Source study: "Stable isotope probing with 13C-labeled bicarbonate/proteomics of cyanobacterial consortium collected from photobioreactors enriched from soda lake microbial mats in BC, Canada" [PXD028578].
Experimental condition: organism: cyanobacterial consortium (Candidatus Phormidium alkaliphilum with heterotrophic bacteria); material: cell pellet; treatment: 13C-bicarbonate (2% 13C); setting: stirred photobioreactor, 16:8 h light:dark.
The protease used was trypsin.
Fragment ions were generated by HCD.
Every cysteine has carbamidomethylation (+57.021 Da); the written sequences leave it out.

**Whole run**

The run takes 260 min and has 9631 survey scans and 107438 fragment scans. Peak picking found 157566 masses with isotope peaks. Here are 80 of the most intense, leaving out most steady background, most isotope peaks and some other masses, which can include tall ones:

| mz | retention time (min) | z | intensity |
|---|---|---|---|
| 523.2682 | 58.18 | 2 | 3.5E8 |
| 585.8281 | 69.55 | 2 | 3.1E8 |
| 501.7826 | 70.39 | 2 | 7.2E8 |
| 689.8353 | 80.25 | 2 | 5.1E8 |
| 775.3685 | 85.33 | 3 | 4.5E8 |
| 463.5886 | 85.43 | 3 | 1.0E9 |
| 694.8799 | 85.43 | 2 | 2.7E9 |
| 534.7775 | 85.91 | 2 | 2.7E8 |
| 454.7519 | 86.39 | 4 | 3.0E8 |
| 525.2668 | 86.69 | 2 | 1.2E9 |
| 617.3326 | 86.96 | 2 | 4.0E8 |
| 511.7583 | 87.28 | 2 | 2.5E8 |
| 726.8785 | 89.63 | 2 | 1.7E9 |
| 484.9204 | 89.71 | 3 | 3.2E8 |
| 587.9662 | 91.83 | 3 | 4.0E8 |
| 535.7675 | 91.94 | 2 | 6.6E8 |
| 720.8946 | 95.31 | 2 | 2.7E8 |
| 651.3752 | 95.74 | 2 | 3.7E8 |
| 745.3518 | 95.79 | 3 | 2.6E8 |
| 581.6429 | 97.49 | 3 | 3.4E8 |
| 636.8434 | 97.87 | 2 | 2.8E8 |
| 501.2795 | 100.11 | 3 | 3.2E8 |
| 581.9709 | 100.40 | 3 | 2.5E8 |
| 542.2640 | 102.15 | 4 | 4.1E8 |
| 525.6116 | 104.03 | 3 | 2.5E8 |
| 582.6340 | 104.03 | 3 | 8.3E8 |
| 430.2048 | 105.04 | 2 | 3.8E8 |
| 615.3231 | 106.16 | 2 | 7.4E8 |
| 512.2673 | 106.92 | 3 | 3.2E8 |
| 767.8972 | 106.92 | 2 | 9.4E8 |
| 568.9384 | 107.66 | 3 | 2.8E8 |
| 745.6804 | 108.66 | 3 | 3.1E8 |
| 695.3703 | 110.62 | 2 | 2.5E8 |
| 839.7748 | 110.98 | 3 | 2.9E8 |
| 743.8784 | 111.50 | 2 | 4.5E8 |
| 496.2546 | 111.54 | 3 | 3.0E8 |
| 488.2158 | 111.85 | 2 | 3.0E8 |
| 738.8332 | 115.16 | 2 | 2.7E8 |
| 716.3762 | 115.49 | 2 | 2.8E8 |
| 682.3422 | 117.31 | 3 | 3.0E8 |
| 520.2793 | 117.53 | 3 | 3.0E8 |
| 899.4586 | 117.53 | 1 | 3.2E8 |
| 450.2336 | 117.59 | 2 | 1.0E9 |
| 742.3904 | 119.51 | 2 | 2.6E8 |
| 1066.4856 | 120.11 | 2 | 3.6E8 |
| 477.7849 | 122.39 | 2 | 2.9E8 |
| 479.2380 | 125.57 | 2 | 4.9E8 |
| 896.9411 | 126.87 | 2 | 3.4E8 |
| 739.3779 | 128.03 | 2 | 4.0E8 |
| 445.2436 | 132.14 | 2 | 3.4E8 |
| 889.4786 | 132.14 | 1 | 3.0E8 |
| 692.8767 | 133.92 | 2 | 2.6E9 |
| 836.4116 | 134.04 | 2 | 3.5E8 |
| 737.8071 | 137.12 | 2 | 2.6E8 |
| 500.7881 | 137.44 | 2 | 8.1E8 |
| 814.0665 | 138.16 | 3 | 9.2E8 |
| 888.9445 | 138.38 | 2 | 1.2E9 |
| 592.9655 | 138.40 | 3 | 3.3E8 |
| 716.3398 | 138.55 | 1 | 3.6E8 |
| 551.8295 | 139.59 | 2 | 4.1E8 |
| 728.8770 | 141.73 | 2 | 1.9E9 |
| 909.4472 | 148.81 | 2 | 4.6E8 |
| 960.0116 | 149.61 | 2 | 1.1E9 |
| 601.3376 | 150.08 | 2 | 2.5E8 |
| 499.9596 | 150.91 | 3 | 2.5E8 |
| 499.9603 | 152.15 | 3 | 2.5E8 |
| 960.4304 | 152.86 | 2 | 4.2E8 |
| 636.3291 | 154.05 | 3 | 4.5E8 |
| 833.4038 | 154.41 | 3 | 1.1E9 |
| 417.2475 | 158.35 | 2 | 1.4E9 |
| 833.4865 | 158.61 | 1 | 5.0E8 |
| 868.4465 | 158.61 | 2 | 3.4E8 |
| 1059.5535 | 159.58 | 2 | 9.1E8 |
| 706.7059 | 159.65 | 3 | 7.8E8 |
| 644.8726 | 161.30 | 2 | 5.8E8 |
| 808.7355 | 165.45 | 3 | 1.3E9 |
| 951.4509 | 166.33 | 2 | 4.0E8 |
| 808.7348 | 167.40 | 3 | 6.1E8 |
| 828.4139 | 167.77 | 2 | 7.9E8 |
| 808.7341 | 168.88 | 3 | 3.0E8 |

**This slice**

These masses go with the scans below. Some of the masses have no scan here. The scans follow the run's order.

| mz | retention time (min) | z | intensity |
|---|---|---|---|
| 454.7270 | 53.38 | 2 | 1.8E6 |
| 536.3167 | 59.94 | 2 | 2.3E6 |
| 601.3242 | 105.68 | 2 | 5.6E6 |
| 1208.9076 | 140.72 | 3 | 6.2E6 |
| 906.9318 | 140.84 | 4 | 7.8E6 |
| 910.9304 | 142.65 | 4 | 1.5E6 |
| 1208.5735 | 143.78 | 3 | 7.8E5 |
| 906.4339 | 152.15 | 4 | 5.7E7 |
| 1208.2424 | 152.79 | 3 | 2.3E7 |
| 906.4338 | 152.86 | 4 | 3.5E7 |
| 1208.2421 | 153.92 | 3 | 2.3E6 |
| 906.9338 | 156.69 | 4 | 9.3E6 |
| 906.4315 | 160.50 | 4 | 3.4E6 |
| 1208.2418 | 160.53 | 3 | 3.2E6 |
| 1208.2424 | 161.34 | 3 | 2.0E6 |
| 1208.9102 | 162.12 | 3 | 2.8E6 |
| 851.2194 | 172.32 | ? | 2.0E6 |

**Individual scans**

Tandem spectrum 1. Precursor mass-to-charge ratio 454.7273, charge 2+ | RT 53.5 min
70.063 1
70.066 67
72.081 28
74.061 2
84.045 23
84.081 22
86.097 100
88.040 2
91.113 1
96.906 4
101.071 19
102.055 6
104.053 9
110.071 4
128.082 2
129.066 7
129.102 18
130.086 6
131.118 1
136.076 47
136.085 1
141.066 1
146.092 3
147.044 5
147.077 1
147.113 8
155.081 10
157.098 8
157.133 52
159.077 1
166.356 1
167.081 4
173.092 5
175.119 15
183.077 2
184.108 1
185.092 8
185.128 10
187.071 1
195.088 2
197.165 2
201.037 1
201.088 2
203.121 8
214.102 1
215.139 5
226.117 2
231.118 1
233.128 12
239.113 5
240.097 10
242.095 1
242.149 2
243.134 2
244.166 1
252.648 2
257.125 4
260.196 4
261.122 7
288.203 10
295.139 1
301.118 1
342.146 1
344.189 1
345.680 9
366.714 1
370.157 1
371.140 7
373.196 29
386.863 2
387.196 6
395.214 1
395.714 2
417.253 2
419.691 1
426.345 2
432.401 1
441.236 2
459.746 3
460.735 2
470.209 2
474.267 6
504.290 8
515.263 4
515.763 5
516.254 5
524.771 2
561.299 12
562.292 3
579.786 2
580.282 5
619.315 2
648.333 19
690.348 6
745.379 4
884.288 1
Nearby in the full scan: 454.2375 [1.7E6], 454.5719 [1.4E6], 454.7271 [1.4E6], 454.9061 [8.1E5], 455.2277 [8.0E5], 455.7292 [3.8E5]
Fragment matches: 175.119 (y1), 288.203 (y2), 474.267 (y4), 561.299 (y5), 648.333 (y6), 745.379 (y7), 373.196 (y7^2), 261.122 (b2), 233.128 (a2), 157.098 (internal-PS-CO), 159.077 (internal-GE-CO), 167.081 (internal-PS-H2O), 185.092 (internal-PS), 187.071 (internal-GE), 215.139 (internal-EL-CO), 243.134 (internal-EL), 70.066 (immonium P), 84.045 (immonium E-H2O), 86.097 (immonium L/I), 102.055 (immonium E), 136.076 (immonium Y)
Proposed peptide: YPSSGELR
Estimated probability: 0.99

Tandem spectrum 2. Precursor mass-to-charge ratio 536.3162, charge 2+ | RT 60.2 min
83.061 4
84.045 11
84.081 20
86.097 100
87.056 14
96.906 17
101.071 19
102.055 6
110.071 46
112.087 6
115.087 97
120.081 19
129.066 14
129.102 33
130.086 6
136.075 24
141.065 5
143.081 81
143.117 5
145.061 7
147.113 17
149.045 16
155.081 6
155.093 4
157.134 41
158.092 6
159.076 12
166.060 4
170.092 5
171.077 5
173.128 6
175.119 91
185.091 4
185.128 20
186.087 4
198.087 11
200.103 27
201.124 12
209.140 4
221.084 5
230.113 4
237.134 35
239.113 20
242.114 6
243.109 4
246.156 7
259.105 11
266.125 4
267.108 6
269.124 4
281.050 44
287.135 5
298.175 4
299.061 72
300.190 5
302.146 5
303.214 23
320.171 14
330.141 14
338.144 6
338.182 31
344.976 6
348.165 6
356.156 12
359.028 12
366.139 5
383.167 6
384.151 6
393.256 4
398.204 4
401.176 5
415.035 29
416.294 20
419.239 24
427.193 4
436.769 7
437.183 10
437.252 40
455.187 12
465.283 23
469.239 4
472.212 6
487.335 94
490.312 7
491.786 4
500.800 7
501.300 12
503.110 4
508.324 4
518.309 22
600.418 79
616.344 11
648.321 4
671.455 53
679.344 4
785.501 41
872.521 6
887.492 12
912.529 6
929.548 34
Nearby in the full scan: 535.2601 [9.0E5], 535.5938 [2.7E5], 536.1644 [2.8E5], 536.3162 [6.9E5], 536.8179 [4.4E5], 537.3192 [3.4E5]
Fragment matches: 175.119 (y1), 303.214 (y2), 416.294 (y3), 487.335 (y4), 600.418 (y5), 671.455 (y6), 785.501 (y7), 393.256 (y7^2), 872.521 (y8), 436.769 (y8^2), 929.548 (y9), 465.283 (y9^2), 500.800 (y10^2), 143.081 (b2), 200.103 (b3), 287.135 (b4), 401.176 (b5), 472.212 (b6), 158.092 (y1-NH3), 912.529 (y9-NH3), 491.786 (y10-H2O^2), 269.124 (b4-H2O), 383.167 (b5-H2O), 384.151 (b5-NH3), 455.187 (b6-NH3), 115.087 (a2), 101.071 (internal-AG-CO), 129.066 (internal-AG), 145.061 (internal-GS), 157.134 (internal-AI-CO), 185.128 (internal-AI), 186.087 (internal-NA), 259.105 (internal-GSN), 330.141 (internal-AGSN), 84.081 (immonium K-NH3), 86.097 (immonium L/I), 87.056 (immonium N), 112.087 (immonium R-NH3)
Proposed peptide: AAGSNAIALKR
Estimated probability: 0.99

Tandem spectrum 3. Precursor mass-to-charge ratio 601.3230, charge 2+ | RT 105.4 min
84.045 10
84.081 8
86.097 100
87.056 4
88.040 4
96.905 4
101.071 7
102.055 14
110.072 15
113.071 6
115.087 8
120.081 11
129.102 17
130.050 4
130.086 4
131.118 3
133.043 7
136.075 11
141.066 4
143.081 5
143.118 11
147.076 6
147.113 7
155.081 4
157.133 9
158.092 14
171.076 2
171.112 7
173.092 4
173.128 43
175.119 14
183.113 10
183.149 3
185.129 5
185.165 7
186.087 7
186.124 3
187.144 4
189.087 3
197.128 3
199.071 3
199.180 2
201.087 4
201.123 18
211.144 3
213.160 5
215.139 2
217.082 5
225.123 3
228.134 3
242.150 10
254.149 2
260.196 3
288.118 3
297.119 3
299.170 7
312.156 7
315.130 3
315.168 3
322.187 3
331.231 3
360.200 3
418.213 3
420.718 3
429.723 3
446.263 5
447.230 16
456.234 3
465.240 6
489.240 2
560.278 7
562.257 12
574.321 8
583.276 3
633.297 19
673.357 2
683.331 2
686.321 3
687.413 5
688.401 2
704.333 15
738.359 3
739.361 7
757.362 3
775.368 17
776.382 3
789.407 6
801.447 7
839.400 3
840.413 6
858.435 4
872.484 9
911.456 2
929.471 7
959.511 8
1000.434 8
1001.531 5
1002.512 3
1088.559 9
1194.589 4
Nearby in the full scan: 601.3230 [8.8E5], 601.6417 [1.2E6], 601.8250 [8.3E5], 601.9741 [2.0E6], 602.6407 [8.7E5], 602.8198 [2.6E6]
Fragment matches: 147.113 (y1), 260.196 (y2), 331.231 (y3), 446.263 (y4), 574.321 (y5), 687.413 (y6), 801.447 (y7), 872.484 (y8), 1001.531 (y9), 1088.559 (y10), 201.123 (b2), 129.102 (y1-H2O), 130.086 (y1-NH3), 183.113 (b2-H2O), 312.156 (b3-H2O), 739.361 (b7-NH3), 173.128 (a2), 288.118 (internal-SEA), 297.119 (internal-EAN-H2O), 299.170 (internal-ANI), 315.130 (internal-EAN), 84.045 (immonium E-H2O), 84.081 (immonium K-NH3), 86.097 (immonium L/I), 87.056 (immonium N), 88.040 (immonium D), 101.071 (immonium Q), 102.055 (immonium E)
Proposed peptide: ISEANIQDALK
Estimated probability: 0.99

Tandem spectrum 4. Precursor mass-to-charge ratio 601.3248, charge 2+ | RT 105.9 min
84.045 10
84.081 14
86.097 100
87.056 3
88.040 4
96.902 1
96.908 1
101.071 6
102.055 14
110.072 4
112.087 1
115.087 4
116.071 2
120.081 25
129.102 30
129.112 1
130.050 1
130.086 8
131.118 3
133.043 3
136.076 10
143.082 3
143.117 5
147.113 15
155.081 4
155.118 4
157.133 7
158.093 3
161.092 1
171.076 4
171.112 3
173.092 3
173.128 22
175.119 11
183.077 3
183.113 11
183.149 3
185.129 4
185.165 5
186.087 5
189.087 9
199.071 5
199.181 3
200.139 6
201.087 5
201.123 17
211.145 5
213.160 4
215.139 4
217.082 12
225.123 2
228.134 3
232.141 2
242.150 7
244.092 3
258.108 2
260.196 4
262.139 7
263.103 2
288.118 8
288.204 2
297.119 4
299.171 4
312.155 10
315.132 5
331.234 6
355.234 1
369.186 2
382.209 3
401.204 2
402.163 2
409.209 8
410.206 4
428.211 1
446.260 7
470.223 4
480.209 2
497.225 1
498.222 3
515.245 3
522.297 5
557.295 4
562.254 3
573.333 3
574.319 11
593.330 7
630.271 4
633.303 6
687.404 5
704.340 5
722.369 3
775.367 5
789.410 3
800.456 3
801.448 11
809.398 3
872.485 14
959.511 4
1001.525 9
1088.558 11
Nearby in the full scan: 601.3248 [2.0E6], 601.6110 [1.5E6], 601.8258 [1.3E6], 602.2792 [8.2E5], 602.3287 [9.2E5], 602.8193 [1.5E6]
The same precursor as scan 3. Shared peaks include scan 3's y3, y4, y5, y6, y7, y8, y9 and y10.
Fragment matches: 147.113 (y1), 260.196 (y2), 331.234 (y3), 446.260 (y4), 574.319 (y5), 687.404 (y6), 801.448 (y7), 872.485 (y8), 1001.525 (y9), 1088.558 (y10), 201.123 (b2), 401.204 (b4), 515.245 (b5), 129.102 (y1-H2O), 130.086 (y1-NH3), 557.295 (y5-NH3), 183.113 (b2-H2O), 312.155 (b3-H2O), 498.222 (b5-NH3), 173.128 (a2), 157.133 (internal-AL-CO), 158.093 (internal-AN-CO), 173.092 (internal-EA-CO), 183.077 (internal-EA-H2O), 185.129 (internal-AL), 186.087 (internal-AN), 189.087 (internal-SE-CO), 199.071 (internal-SE-H2O), 200.139 (internal-NI-CO), 201.087 (internal-EA), 217.082 (internal-SE), 228.134 (internal-NI), 242.150 (internal-IQ), 244.092 (internal-QD), 288.118 (internal-SEA), 297.119 (internal-EAN-H2O), 299.171 (internal-ANI), 315.132 (internal-EAN), 402.163 (internal-SEAN), 428.211 (internal-EANI), 84.045 (immonium E-H2O), 84.081 (immonium K-NH3), 86.097 (immonium L/I), 87.056 (immonium N), 88.040 (immonium D), 101.071 (immonium Q), 102.055 (immonium E)
Proposed peptide: ISEANIQDALK
Estimated probability: 0.99

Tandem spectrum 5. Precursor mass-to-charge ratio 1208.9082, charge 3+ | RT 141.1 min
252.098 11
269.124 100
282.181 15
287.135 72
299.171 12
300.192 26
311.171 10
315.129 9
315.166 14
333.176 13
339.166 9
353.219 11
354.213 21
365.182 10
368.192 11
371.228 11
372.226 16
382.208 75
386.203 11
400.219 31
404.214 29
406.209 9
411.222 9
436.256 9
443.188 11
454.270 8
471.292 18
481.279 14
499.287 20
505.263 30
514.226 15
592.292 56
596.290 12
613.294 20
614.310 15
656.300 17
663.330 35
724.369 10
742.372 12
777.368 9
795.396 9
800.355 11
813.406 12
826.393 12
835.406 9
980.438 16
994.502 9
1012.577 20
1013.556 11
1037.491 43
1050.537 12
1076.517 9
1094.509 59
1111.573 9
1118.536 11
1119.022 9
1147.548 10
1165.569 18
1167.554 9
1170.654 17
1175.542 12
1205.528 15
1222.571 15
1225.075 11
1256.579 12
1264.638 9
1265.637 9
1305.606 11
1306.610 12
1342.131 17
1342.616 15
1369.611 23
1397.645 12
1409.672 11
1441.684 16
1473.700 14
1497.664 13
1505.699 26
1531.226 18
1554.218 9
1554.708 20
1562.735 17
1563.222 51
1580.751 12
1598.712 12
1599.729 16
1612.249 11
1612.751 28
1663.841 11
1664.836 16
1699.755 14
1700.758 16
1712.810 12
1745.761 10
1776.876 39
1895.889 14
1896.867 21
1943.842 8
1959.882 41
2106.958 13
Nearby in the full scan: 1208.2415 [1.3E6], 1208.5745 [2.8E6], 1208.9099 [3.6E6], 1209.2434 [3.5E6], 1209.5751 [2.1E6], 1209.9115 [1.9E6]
Fragment matches: 333.176 (y3), 404.214 (y4), 505.263 (y5), 592.292 (y6), 663.330 (y7), 826.393 (y8), 1037.491 (y10), 1094.509 (y11), 1222.571 (y12), 1943.842 (y18), 1397.645 (y25^2), 1554.708 (y29^2), 1776.876 (b17), 1342.131 (b25^2), 315.166 (y3-H2O), 386.203 (y4-H2O), 1076.517 (y11-H2O), 1205.528 (y12-NH3), 613.294 (b6-NH3), 1256.579 (b23-NH3^2), 269.124 (internal-GPN), 282.181 (internal-SLV-H2O), 299.171 (internal-QAV), 300.192 (internal-SLV), 315.129 (internal-DGAA), 406.209 (internal-YNK)
Proposed peptide: SQSLVDGAAQAVYNKFPYTTQMQGPNYASTAEGK with an M+2 precursor
Estimated probability: 0.70
Alternative assignments: SQ[Deamidated]SLVDGAAQAVYNKFPYTTQMQGPNYASTAEGK with an M+1 precursor 0.15
A deamidated peptide is hard to tell from a heavier isotope of the unmodified one.

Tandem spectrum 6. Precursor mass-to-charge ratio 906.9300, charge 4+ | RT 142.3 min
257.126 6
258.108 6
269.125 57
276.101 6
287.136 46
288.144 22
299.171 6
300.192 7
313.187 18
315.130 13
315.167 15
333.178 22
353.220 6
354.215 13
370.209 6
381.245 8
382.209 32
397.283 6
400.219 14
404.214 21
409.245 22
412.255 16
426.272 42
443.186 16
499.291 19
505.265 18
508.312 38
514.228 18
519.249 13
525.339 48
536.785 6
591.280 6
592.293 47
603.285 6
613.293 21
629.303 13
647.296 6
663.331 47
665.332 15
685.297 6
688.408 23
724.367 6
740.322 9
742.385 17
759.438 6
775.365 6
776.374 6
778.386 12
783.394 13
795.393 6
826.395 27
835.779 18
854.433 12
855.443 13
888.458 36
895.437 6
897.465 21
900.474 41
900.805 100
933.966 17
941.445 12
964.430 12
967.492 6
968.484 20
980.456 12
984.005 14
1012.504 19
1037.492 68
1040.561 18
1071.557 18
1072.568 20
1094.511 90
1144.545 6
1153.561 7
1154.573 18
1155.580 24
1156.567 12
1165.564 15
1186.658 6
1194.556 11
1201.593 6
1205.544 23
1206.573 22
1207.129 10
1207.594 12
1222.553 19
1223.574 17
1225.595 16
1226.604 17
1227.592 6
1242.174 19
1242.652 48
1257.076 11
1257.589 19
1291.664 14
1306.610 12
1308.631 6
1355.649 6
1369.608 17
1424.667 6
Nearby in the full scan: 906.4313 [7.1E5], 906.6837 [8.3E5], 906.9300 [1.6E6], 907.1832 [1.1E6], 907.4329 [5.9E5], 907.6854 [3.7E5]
Fragment matches: 333.178 (y3), 404.214 (y4), 505.265 (y5), 592.293 (y6), 663.331 (y7), 826.395 (y8), 1037.492 (y10), 519.249 (y10^2), 1094.511 (y11), 315.167 (y3-H2O), 1205.544 (y12-NH3), 1424.667 (y26-H2O^2), 1257.076 (b23-NH3^2), 258.108 (internal-AEG), 269.125 (internal-GPN), 299.171 (internal-QAV), 300.192 (internal-SLV), 315.130 (internal-DGAA), 370.209 (internal-AQAV), 591.280 (internal-PYTTQ)
Proposed peptide: SQSLVDGAAQAVYN[Deamidated]KFPYTTQMQGPNYASTAEGK with an M+1 precursor
Estimated probability: 0.35
Alternative assignments: SQ[Deamidated]SLVDGAAQAVYNKFPYTTQMQGPNYASTAEGK with an M+1 precursor 0.20; SQSLVDGAAQ[Deamidated]AVYNKFPYTTQMQGPNYASTAEGK with an M+1 precursor 0.10; SQSLVDGAAQAVYNKFPYTTQ[Deamidated]MQGPNYASTAEGK with an M+1 precursor 0.10

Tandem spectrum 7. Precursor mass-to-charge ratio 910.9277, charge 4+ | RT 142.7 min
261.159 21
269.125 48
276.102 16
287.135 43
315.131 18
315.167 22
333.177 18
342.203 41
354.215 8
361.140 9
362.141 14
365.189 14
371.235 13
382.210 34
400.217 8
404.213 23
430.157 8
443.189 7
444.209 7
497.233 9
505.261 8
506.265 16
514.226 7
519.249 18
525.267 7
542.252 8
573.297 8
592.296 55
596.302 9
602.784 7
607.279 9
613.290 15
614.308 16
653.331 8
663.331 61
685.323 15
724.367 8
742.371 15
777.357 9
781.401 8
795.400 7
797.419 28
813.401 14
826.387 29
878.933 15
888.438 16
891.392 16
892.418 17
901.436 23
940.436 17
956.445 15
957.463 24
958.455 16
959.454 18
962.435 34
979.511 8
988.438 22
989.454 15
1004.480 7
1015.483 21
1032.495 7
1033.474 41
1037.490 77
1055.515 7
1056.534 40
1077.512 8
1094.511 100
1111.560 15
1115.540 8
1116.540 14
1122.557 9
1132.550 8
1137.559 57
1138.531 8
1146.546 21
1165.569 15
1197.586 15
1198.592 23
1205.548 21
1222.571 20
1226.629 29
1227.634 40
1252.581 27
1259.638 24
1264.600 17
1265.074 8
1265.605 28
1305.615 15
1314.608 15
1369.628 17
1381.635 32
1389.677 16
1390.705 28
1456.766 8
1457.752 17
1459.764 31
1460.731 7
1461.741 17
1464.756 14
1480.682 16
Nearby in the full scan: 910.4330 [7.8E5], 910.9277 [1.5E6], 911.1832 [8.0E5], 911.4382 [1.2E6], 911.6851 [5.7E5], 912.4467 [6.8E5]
Fragment matches: 333.177 (y3), 404.213 (y4), 505.261 (y5), 592.296 (y6), 663.331 (y7), 826.387 (y8), 940.436 (y9), 1037.490 (y10), 519.249 (y10^2), 1094.511 (y11), 1222.571 (y12), 957.463 (b10), 315.167 (y3-H2O), 1205.548 (y12-NH3), 602.784 (y12-H2O^2), 1305.615 (y13-CH4SO), 1264.600 (b23-H2O^2), 1265.074 (b23-NH3^2), 1480.682 (b27-NH3^2), 269.125 (internal-GPN), 315.131 (internal-DGAA), 506.265 (internal-VYN[Deamidated]K)
Proposed peptide: SQSLVDGAAQAVYN[Deamidated]KFPYTTQM[Oxidation]QGPNYASTAEGK with an M+1 precursor
Estimated probability: 0.50
Alternative assignments: SQ[Deamidated]SLVDGAAQAVYNKFPYTTQM[Oxidation]QGPNYASTAEGK with an M+1 precursor 0.10; SQSLVDGAAQAVYNKFPYTTQ[Deamidated]M[Oxidation]QGPNYASTAEGK with an M+1 precursor 0.10; SQSLVDGAAQAVYNKFPYTTQM[Oxidation]QGPNYASTAEGK with an M+2 precursor 0.10
A deamidated peptide is hard to tell from a heavier isotope of the unmodified one.

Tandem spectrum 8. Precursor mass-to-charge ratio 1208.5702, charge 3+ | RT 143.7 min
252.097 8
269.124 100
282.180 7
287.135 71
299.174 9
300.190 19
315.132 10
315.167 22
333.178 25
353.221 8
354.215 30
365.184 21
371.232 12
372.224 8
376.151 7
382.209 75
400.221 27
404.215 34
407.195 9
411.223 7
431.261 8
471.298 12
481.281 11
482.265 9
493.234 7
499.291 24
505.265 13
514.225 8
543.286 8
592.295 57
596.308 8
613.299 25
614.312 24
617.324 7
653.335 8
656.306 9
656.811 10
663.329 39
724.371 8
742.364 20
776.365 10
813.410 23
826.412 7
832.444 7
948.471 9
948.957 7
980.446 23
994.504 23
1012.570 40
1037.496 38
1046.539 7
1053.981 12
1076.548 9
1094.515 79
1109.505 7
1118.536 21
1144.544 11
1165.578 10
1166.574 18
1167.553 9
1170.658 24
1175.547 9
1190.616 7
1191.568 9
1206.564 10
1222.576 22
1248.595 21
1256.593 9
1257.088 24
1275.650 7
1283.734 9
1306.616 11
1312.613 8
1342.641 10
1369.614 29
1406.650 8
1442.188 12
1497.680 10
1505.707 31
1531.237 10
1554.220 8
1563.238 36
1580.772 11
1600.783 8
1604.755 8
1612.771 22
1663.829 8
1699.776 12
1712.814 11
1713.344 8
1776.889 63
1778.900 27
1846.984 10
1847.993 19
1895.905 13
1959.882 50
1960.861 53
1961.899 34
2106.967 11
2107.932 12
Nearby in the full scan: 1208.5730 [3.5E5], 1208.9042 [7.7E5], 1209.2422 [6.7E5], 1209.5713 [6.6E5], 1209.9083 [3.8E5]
Fragment matches: 333.178 (y3), 404.215 (y4), 505.265 (y5), 592.295 (y6), 663.329 (y7), 1037.496 (y10), 1094.515 (y11), 1222.576 (y12), 1248.595 (y22^2), 1604.755 (y30^2), 1342.641 (b25^2), 315.167 (y3-H2O), 1256.593 (b23-H2O^2), 1257.088 (b23-NH3^2), 269.124 (internal-GPN), 282.180 (internal-SLV-H2O), 300.190 (internal-SLV), 315.132 (internal-DGAA)
Proposed peptide: SQSLVDGAAQ[Deamidated]AVYNKFPYTTQMQGPNYASTAEGK
Estimated probability: 0.35
Alternative assignments: SQSLVDGAAQAVYN[Deamidated]KFPYTTQMQGPNYASTAEGK 0.25; SQSLVDGAAQAVYNKFPYTTQ[Deamidated]MQGPNYASTAEGK 0.15; SQ[Deamidated]SLVDGAAQAVYNKFPYTTQMQGPNYASTAEGK 0.10
The site of the modification is ambiguous.

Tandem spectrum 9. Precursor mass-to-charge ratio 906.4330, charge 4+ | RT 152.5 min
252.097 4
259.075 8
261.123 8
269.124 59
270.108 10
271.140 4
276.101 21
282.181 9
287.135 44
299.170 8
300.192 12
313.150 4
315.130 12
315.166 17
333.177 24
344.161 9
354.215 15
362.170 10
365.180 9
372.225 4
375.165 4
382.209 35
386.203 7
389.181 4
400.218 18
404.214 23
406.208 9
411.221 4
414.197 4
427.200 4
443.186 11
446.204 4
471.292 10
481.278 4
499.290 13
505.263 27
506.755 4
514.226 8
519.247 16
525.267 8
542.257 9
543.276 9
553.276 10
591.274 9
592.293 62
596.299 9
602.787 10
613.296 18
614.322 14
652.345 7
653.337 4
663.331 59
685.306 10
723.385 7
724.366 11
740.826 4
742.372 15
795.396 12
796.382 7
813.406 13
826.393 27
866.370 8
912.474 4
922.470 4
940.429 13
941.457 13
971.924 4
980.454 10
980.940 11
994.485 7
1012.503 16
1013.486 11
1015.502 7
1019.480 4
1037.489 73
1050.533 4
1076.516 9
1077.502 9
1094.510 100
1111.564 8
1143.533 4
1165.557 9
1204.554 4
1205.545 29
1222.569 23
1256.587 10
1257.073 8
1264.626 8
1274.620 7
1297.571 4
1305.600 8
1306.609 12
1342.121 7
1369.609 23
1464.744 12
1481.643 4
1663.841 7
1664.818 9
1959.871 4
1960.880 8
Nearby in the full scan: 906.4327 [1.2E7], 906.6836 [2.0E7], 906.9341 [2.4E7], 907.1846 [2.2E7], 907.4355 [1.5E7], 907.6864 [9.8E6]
Fragment matches: 333.177 (y3), 404.214 (y4), 505.263 (y5), 592.293 (y6), 663.331 (y7), 826.393 (y8), 940.429 (y9), 1037.489 (y10), 519.247 (y10^2), 1094.510 (y11), 1222.569 (y12), 315.166 (y3-H2O), 386.203 (y4-H2O), 1019.480 (y10-H2O), 1204.554 (y12-H2O), 1205.545 (y12-NH3), 602.787 (y12-H2O^2), 1256.587 (b23-NH3^2), 261.123 (internal-PY), 269.124 (internal-GPN), 271.140 (internal-AAQ), 282.181 (internal-SLV-H2O), 299.170 (internal-QAV), 300.192 (internal-SLV), 315.130 (internal-DGAA), 344.161 (internal-PYT-H2O), 362.170 (internal-PYT), 375.165 (internal-PNY), 406.208 (internal-YNK), 446.204 (internal-PNYA), 553.276 (internal-YNKF), 591.274 (internal-PYTTQ)
Proposed peptide: SQSLVDGAAQAVYNKFPYTTQMQGPNYASTAEGK
Estimated probability: 0.90

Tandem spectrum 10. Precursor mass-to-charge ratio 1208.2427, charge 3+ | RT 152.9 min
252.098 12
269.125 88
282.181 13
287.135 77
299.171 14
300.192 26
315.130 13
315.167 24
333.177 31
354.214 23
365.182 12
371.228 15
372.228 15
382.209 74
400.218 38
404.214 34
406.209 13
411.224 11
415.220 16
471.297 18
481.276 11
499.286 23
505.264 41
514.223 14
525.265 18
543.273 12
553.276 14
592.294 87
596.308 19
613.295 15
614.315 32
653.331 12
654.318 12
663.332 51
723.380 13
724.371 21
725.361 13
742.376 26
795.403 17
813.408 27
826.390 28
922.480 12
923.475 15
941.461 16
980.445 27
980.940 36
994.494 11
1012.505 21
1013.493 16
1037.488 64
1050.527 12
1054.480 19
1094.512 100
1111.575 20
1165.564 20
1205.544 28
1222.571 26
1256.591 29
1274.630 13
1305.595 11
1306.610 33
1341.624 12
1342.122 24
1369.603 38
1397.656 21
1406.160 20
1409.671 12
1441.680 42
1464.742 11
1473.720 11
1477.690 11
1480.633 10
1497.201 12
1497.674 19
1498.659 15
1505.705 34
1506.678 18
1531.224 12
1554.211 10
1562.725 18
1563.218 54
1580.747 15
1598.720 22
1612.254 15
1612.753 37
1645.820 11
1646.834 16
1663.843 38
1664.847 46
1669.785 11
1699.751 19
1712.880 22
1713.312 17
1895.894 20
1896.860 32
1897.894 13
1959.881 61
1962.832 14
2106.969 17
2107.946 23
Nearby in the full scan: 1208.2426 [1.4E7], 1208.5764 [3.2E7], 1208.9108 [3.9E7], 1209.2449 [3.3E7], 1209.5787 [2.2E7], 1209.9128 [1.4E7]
The same neutral mass as scan 9, in a different charge state and at about the same time. The peaks in common include scan 9's y4, y5, y6, y7, y8, y10, y11 and y12.
Fragment matches: 333.177 (y3), 404.214 (y4), 505.264 (y5), 592.294 (y6), 663.332 (y7), 826.390 (y8), 1037.488 (y10), 1094.512 (y11), 1222.571 (y12), 1397.656 (y25^2), 1497.201 (y28^2), 315.167 (y3-H2O), 1205.544 (y12-NH3), 1256.591 (b23-NH3^2), 269.125 (internal-GPN), 282.181 (internal-SLV-H2O), 299.171 (internal-QAV), 300.192 (internal-SLV), 315.130 (internal-DGAA), 406.209 (internal-YNK), 415.220 (internal-SLVD), 553.276 (internal-YNKF)
Proposed peptide: SQSLVDGAAQAVYNKFPYTTQMQGPNYASTAEGK
Estimated probability: 0.90

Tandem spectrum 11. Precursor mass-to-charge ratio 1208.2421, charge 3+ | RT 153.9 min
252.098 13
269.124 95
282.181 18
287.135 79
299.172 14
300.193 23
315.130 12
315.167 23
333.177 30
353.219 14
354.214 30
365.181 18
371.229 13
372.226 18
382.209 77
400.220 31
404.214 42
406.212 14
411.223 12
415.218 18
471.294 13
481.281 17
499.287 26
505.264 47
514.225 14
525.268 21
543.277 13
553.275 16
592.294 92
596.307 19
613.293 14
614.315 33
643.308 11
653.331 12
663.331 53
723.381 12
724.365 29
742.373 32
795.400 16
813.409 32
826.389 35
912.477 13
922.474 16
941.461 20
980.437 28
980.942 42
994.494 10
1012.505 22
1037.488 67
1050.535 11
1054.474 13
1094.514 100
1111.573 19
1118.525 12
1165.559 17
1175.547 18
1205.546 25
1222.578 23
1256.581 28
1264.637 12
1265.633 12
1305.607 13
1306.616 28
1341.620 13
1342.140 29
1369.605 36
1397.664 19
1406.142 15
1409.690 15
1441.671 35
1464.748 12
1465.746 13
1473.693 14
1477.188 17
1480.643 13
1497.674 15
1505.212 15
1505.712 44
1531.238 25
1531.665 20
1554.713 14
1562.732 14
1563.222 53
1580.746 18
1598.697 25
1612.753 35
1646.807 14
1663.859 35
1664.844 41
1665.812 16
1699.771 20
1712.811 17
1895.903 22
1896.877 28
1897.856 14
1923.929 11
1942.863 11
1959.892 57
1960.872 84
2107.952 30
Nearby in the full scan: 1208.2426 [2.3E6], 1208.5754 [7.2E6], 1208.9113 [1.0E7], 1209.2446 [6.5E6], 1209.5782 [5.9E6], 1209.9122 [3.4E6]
The same neutral mass as scan 9, in a different charge state. Shared peaks include scan 9's y4, y5, y6, y7, y8, y10, y11 and y12.
Fragment matches: 333.177 (y3), 404.214 (y4), 505.264 (y5), 592.294 (y6), 663.331 (y7), 826.389 (y8), 1037.488 (y10), 1094.514 (y11), 1222.578 (y12), 1397.664 (y25^2), 1554.713 (y29^2), 1342.140 (b25^2), 315.167 (y3-H2O), 1205.546 (y12-NH3), 613.293 (b6-NH3), 1012.505 (b19-NH3^2), 1256.581 (b23-NH3^2), 269.124 (internal-GPN), 282.181 (internal-SLV-H2O), 299.172 (internal-QAV), 300.193 (internal-SLV), 315.130 (internal-DGAA), 406.212 (internal-YNK), 415.218 (internal-SLVD), 553.275 (internal-YNKF)
Proposed peptide: SQSLVDGAAQAVYNKFPYTTQMQGPNYASTAEGK
Estimated probability: 0.90

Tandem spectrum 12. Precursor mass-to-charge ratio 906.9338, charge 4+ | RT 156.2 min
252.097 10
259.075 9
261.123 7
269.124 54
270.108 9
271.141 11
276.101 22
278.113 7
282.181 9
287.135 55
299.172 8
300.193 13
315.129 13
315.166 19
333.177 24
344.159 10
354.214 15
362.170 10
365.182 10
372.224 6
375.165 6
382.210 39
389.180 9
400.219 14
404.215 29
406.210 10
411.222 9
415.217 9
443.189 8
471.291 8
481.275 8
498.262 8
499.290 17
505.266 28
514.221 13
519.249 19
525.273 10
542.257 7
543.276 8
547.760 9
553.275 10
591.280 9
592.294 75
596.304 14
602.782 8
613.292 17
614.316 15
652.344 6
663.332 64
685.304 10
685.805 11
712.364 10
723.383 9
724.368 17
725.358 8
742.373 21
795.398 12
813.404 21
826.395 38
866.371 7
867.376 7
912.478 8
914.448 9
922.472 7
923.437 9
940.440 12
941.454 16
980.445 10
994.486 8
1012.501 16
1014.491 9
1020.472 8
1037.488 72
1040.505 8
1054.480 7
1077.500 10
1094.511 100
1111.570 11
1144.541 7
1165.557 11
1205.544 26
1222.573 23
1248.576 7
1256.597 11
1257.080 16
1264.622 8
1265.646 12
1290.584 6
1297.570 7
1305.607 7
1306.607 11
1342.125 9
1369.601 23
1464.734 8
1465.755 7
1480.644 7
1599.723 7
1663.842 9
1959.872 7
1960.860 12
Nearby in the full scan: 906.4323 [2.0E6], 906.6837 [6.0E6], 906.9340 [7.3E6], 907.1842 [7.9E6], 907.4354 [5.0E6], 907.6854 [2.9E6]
Fragment matches: 333.177 (y3), 404.215 (y4), 505.266 (y5), 592.294 (y6), 663.332 (y7), 826.395 (y8), 940.440 (y9), 1037.488 (y10), 519.249 (y10^2), 1094.511 (y11), 547.760 (y11^2), 1222.573 (y12), 1248.576 (y22^2), 315.166 (y3-H2O), 1020.472 (y10-NH3), 1205.544 (y12-NH3), 602.782 (y12-H2O^2), 1012.501 (b19-NH3^2), 1256.597 (b23-NH3^2), 261.123 (internal-PY), 269.124 (internal-GPN), 271.141 (internal-AAQ), 278.113 (internal-YN), 282.181 (internal-SLV-H2O), 299.172 (internal-QAV), 300.193 (internal-SLV), 315.129 (internal-DGAA), 344.159 (internal-PYT-H2O), 362.170 (internal-PYT), 375.165 (internal-PNY), 406.210 (internal-YNK), 415.217 (internal-SLVD), 553.275 (internal-YNKF), 591.280 (internal-PYTTQ)
Proposed peptide: SQSLVDGAAQAVYNKFPYTTQMQGPNYASTAEGK with an M+2 precursor
Estimated probability: 0.70
Alternative assignments: SQ[Deamidated]SLVDGAAQAVYNKFPYTTQMQGPNYASTAEGK with an M+1 precursor 0.10
A deamidated peptide is hard to tell from a heavier isotope of the unmodified one.

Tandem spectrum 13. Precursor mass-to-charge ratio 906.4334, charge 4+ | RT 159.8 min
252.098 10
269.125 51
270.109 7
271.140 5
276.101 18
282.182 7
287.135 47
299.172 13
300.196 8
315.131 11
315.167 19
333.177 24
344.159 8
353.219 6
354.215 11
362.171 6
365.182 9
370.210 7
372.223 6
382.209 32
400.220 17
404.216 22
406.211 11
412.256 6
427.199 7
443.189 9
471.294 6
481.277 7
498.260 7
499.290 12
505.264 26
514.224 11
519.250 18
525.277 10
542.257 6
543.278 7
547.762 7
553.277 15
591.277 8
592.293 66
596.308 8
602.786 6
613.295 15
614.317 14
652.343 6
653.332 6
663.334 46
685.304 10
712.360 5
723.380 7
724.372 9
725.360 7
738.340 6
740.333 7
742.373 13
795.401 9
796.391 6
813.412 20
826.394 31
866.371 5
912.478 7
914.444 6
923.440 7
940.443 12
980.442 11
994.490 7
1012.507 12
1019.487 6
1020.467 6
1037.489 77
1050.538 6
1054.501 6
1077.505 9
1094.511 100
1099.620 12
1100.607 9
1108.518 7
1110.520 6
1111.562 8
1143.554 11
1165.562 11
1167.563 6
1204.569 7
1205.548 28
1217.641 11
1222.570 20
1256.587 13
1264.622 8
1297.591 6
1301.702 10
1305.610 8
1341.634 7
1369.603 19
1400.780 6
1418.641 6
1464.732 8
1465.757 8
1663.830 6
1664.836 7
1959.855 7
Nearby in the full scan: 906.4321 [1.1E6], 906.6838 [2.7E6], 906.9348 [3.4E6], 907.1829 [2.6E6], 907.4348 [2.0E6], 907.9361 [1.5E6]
The same neutral mass as scan 11, at another charge, but 6 min later. Shared peaks include that scan's y4, y5, y6, y7, y8, y10, y11 and y12.
Fragment matches: 333.177 (y3), 404.216 (y4), 505.264 (y5), 592.293 (y6), 663.334 (y7), 826.394 (y8), 940.443 (y9), 1037.489 (y10), 519.250 (y10^2), 1094.511 (y11), 547.762 (y11^2), 1222.570 (y12), 315.167 (y3-H2O), 1019.487 (y10-H2O), 1020.467 (y10-NH3), 1204.569 (y12-H2O), 1205.548 (y12-NH3), 602.786 (y12-H2O^2), 498.260 (b5-NH3), 1012.507 (b19-NH3^2), 1256.587 (b23-NH3^2), 269.125 (internal-GPN), 271.140 (internal-AAQ), 299.172 (internal-QAV), 315.131 (internal-DGAA), 344.159 (internal-PYT-H2O), 362.171 (internal-PYT), 370.210 (internal-AQAV), 406.211 (internal-YNK), 553.277 (internal-YNKF), 591.277 (internal-PYTTQ)
Proposed peptide: SQSLVDGAAQAVYNKFPYTTQMQGPNYASTAEGK
Estimated probability: 0.90

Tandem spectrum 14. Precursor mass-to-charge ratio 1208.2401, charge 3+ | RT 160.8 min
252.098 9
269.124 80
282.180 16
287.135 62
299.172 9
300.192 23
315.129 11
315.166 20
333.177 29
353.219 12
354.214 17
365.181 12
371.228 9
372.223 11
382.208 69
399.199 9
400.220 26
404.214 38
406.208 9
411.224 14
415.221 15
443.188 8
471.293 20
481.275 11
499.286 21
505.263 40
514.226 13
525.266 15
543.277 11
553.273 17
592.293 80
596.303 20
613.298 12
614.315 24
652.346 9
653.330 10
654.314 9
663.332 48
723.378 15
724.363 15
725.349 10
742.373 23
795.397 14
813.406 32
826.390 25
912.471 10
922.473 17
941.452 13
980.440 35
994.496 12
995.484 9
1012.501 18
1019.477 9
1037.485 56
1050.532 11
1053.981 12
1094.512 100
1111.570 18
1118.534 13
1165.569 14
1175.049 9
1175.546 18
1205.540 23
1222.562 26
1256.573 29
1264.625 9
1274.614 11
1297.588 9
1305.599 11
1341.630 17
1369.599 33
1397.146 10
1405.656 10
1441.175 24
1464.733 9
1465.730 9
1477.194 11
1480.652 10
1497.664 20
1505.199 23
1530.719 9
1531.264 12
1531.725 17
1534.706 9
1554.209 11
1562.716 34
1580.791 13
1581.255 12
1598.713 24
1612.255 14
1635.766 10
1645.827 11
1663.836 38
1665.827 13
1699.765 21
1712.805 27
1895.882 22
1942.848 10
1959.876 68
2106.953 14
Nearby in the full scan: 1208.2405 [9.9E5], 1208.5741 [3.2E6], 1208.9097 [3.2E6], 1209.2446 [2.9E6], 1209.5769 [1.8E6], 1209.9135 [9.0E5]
The same neutral mass as scan 9, at another charge, but 8 min later. The peaks in common include that scan's y4, y5, y6, y7, y8, y10, y11 and y12.
Fragment matches: 333.177 (y3), 404.214 (y4), 505.263 (y5), 592.293 (y6), 663.332 (y7), 826.390 (y8), 1037.485 (y10), 1094.512 (y11), 1222.562 (y12), 315.166 (y3-H2O), 1019.477 (y10-H2O), 1205.540 (y12-NH3), 1012.501 (b19-NH3^2), 269.124 (internal-GPN), 282.180 (internal-SLV-H2O), 299.172 (internal-QAV), 300.192 (internal-SLV), 315.129 (internal-DGAA), 406.208 (internal-YNK), 415.221 (internal-SLVD), 553.273 (internal-YNKF)
Proposed peptide: SQSLVDGAAQAVYNKFPYTTQMQGPNYASTAEGK
Estimated probability: 0.90

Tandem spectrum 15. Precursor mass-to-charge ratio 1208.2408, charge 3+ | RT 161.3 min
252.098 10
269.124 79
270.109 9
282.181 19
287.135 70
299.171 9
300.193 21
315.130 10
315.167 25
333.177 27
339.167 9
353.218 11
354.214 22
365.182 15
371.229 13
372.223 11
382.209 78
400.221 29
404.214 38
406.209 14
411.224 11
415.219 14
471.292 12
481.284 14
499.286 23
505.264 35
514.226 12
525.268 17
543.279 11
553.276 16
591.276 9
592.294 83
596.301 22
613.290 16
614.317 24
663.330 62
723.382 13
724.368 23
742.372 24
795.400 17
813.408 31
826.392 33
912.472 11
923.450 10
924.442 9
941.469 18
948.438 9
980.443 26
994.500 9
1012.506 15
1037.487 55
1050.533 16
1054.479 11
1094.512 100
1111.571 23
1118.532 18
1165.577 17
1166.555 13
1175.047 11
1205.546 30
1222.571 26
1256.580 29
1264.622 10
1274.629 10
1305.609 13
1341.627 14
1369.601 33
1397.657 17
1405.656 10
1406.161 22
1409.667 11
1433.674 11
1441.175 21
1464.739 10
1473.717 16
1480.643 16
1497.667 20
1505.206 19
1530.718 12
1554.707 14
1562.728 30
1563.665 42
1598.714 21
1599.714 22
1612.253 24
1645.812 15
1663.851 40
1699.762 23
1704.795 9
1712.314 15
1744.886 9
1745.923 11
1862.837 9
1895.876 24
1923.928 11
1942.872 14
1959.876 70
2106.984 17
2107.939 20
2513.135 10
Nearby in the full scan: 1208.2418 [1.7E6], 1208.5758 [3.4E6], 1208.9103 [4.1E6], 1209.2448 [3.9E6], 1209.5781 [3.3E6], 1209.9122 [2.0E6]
Same precursor as scan 14. The peaks in common include that scan's y4, y5, y6, y7, y8, y10, y11 and y12.
Fragment matches: 333.177 (y3), 404.214 (y4), 505.264 (y5), 592.294 (y6), 663.330 (y7), 826.392 (y8), 1037.487 (y10), 1094.512 (y11), 1222.571 (y12), 1397.657 (y25^2), 315.167 (y3-H2O), 1205.546 (y12-NH3), 269.124 (internal-GPN), 282.181 (internal-SLV-H2O), 299.171 (internal-QAV), 300.193 (internal-SLV), 315.130 (internal-DGAA), 406.209 (internal-YNK), 415.219 (internal-SLVD), 553.276 (internal-YNKF), 591.276 (internal-PYTTQ)
Proposed peptide: SQSLVDGAAQAVYNKFPYTTQMQGPNYASTAEGK
Estimated probability: 0.90

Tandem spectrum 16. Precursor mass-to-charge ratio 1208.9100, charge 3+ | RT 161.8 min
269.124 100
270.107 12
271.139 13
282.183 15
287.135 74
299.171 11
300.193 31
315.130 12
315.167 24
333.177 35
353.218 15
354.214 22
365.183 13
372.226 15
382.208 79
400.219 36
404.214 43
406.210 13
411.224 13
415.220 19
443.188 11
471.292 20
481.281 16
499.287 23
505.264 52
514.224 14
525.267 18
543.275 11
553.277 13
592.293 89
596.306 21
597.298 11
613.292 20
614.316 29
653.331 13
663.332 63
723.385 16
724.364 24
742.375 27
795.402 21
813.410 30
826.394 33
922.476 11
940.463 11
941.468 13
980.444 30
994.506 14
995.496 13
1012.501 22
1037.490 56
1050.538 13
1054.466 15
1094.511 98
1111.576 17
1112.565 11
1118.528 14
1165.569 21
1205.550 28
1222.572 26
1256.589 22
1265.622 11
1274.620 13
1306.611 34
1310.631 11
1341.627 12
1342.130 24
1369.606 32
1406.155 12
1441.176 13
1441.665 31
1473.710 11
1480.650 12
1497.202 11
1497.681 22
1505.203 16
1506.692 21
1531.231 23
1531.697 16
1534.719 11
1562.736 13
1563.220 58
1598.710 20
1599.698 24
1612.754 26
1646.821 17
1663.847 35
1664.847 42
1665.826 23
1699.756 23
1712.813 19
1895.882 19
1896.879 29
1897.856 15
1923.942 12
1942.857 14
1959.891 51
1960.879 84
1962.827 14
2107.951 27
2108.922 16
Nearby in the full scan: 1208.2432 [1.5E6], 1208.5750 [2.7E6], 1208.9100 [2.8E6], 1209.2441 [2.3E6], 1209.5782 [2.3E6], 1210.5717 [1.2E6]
Fragment matches: 333.177 (y3), 404.214 (y4), 505.264 (y5), 592.293 (y6), 663.332 (y7), 826.394 (y8), 1037.490 (y10), 1094.511 (y11), 1222.572 (y12), 1497.202 (y28^2), 315.167 (y3-H2O), 1205.550 (y12-NH3), 1256.589 (b23-NH3^2), 269.124 (internal-GPN), 271.139 (internal-AAQ), 282.183 (internal-SLV-H2O), 299.171 (internal-QAV), 300.193 (internal-SLV), 315.130 (internal-DGAA), 406.210 (internal-YNK), 415.220 (internal-SLVD), 553.277 (internal-YNKF)
Proposed peptide: SQSLVDGAAQAVYNKFPYTTQMQGPNYASTAEGK with an M+2 precursor
Estimated probability: 0.80

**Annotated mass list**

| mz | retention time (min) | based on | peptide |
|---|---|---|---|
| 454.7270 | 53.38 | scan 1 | YPSSGELR |
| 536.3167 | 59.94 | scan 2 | AAGSNAIALKR |
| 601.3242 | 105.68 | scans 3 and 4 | ISEANIQDALK |
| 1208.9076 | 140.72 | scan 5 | SQSLVDGAAQAVYNKFPYTTQMQGPNYASTAEGK with an M+2 precursor (uncertain) |
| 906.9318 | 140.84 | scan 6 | SQSLVDGAAQAVYN[Deamidated]KFPYTTQMQGPNYASTAEGK with an M+1 precursor (only a guess) |
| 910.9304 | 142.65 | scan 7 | SQSLVDGAAQAVYN[Deamidated]KFPYTTQM[Oxidation]QGPNYASTAEGK with an M+1 precursor (uncertain) |
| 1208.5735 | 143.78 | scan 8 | SQSLVDGAAQ[Deamidated]AVYNKFPYTTQMQGPNYASTAEGK (only a guess) |
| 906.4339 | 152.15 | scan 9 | SQSLVDGAAQAVYNKFPYTTQMQGPNYASTAEGK |
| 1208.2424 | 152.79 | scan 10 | SQSLVDGAAQAVYNKFPYTTQMQGPNYASTAEGK |
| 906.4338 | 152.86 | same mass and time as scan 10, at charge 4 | SQSLVDGAAQAVYNKFPYTTQMQGPNYASTAEGK |
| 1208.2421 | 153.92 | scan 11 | SQSLVDGAAQAVYNKFPYTTQMQGPNYASTAEGK |
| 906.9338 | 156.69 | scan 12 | SQSLVDGAAQAVYNKFPYTTQMQGPNYASTAEGK with an M+2 precursor (uncertain) |
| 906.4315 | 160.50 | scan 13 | SQSLVDGAAQAVYNKFPYTTQMQGPNYASTAEGK |
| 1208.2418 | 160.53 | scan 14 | SQSLVDGAAQAVYNKFPYTTQMQGPNYASTAEGK |
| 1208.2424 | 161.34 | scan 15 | SQSLVDGAAQAVYNKFPYTTQMQGPNYASTAEGK |
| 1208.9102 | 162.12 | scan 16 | SQSLVDGAAQAVYNKFPYTTQMQGPNYASTAEGK with an M+2 precursor (uncertain) |
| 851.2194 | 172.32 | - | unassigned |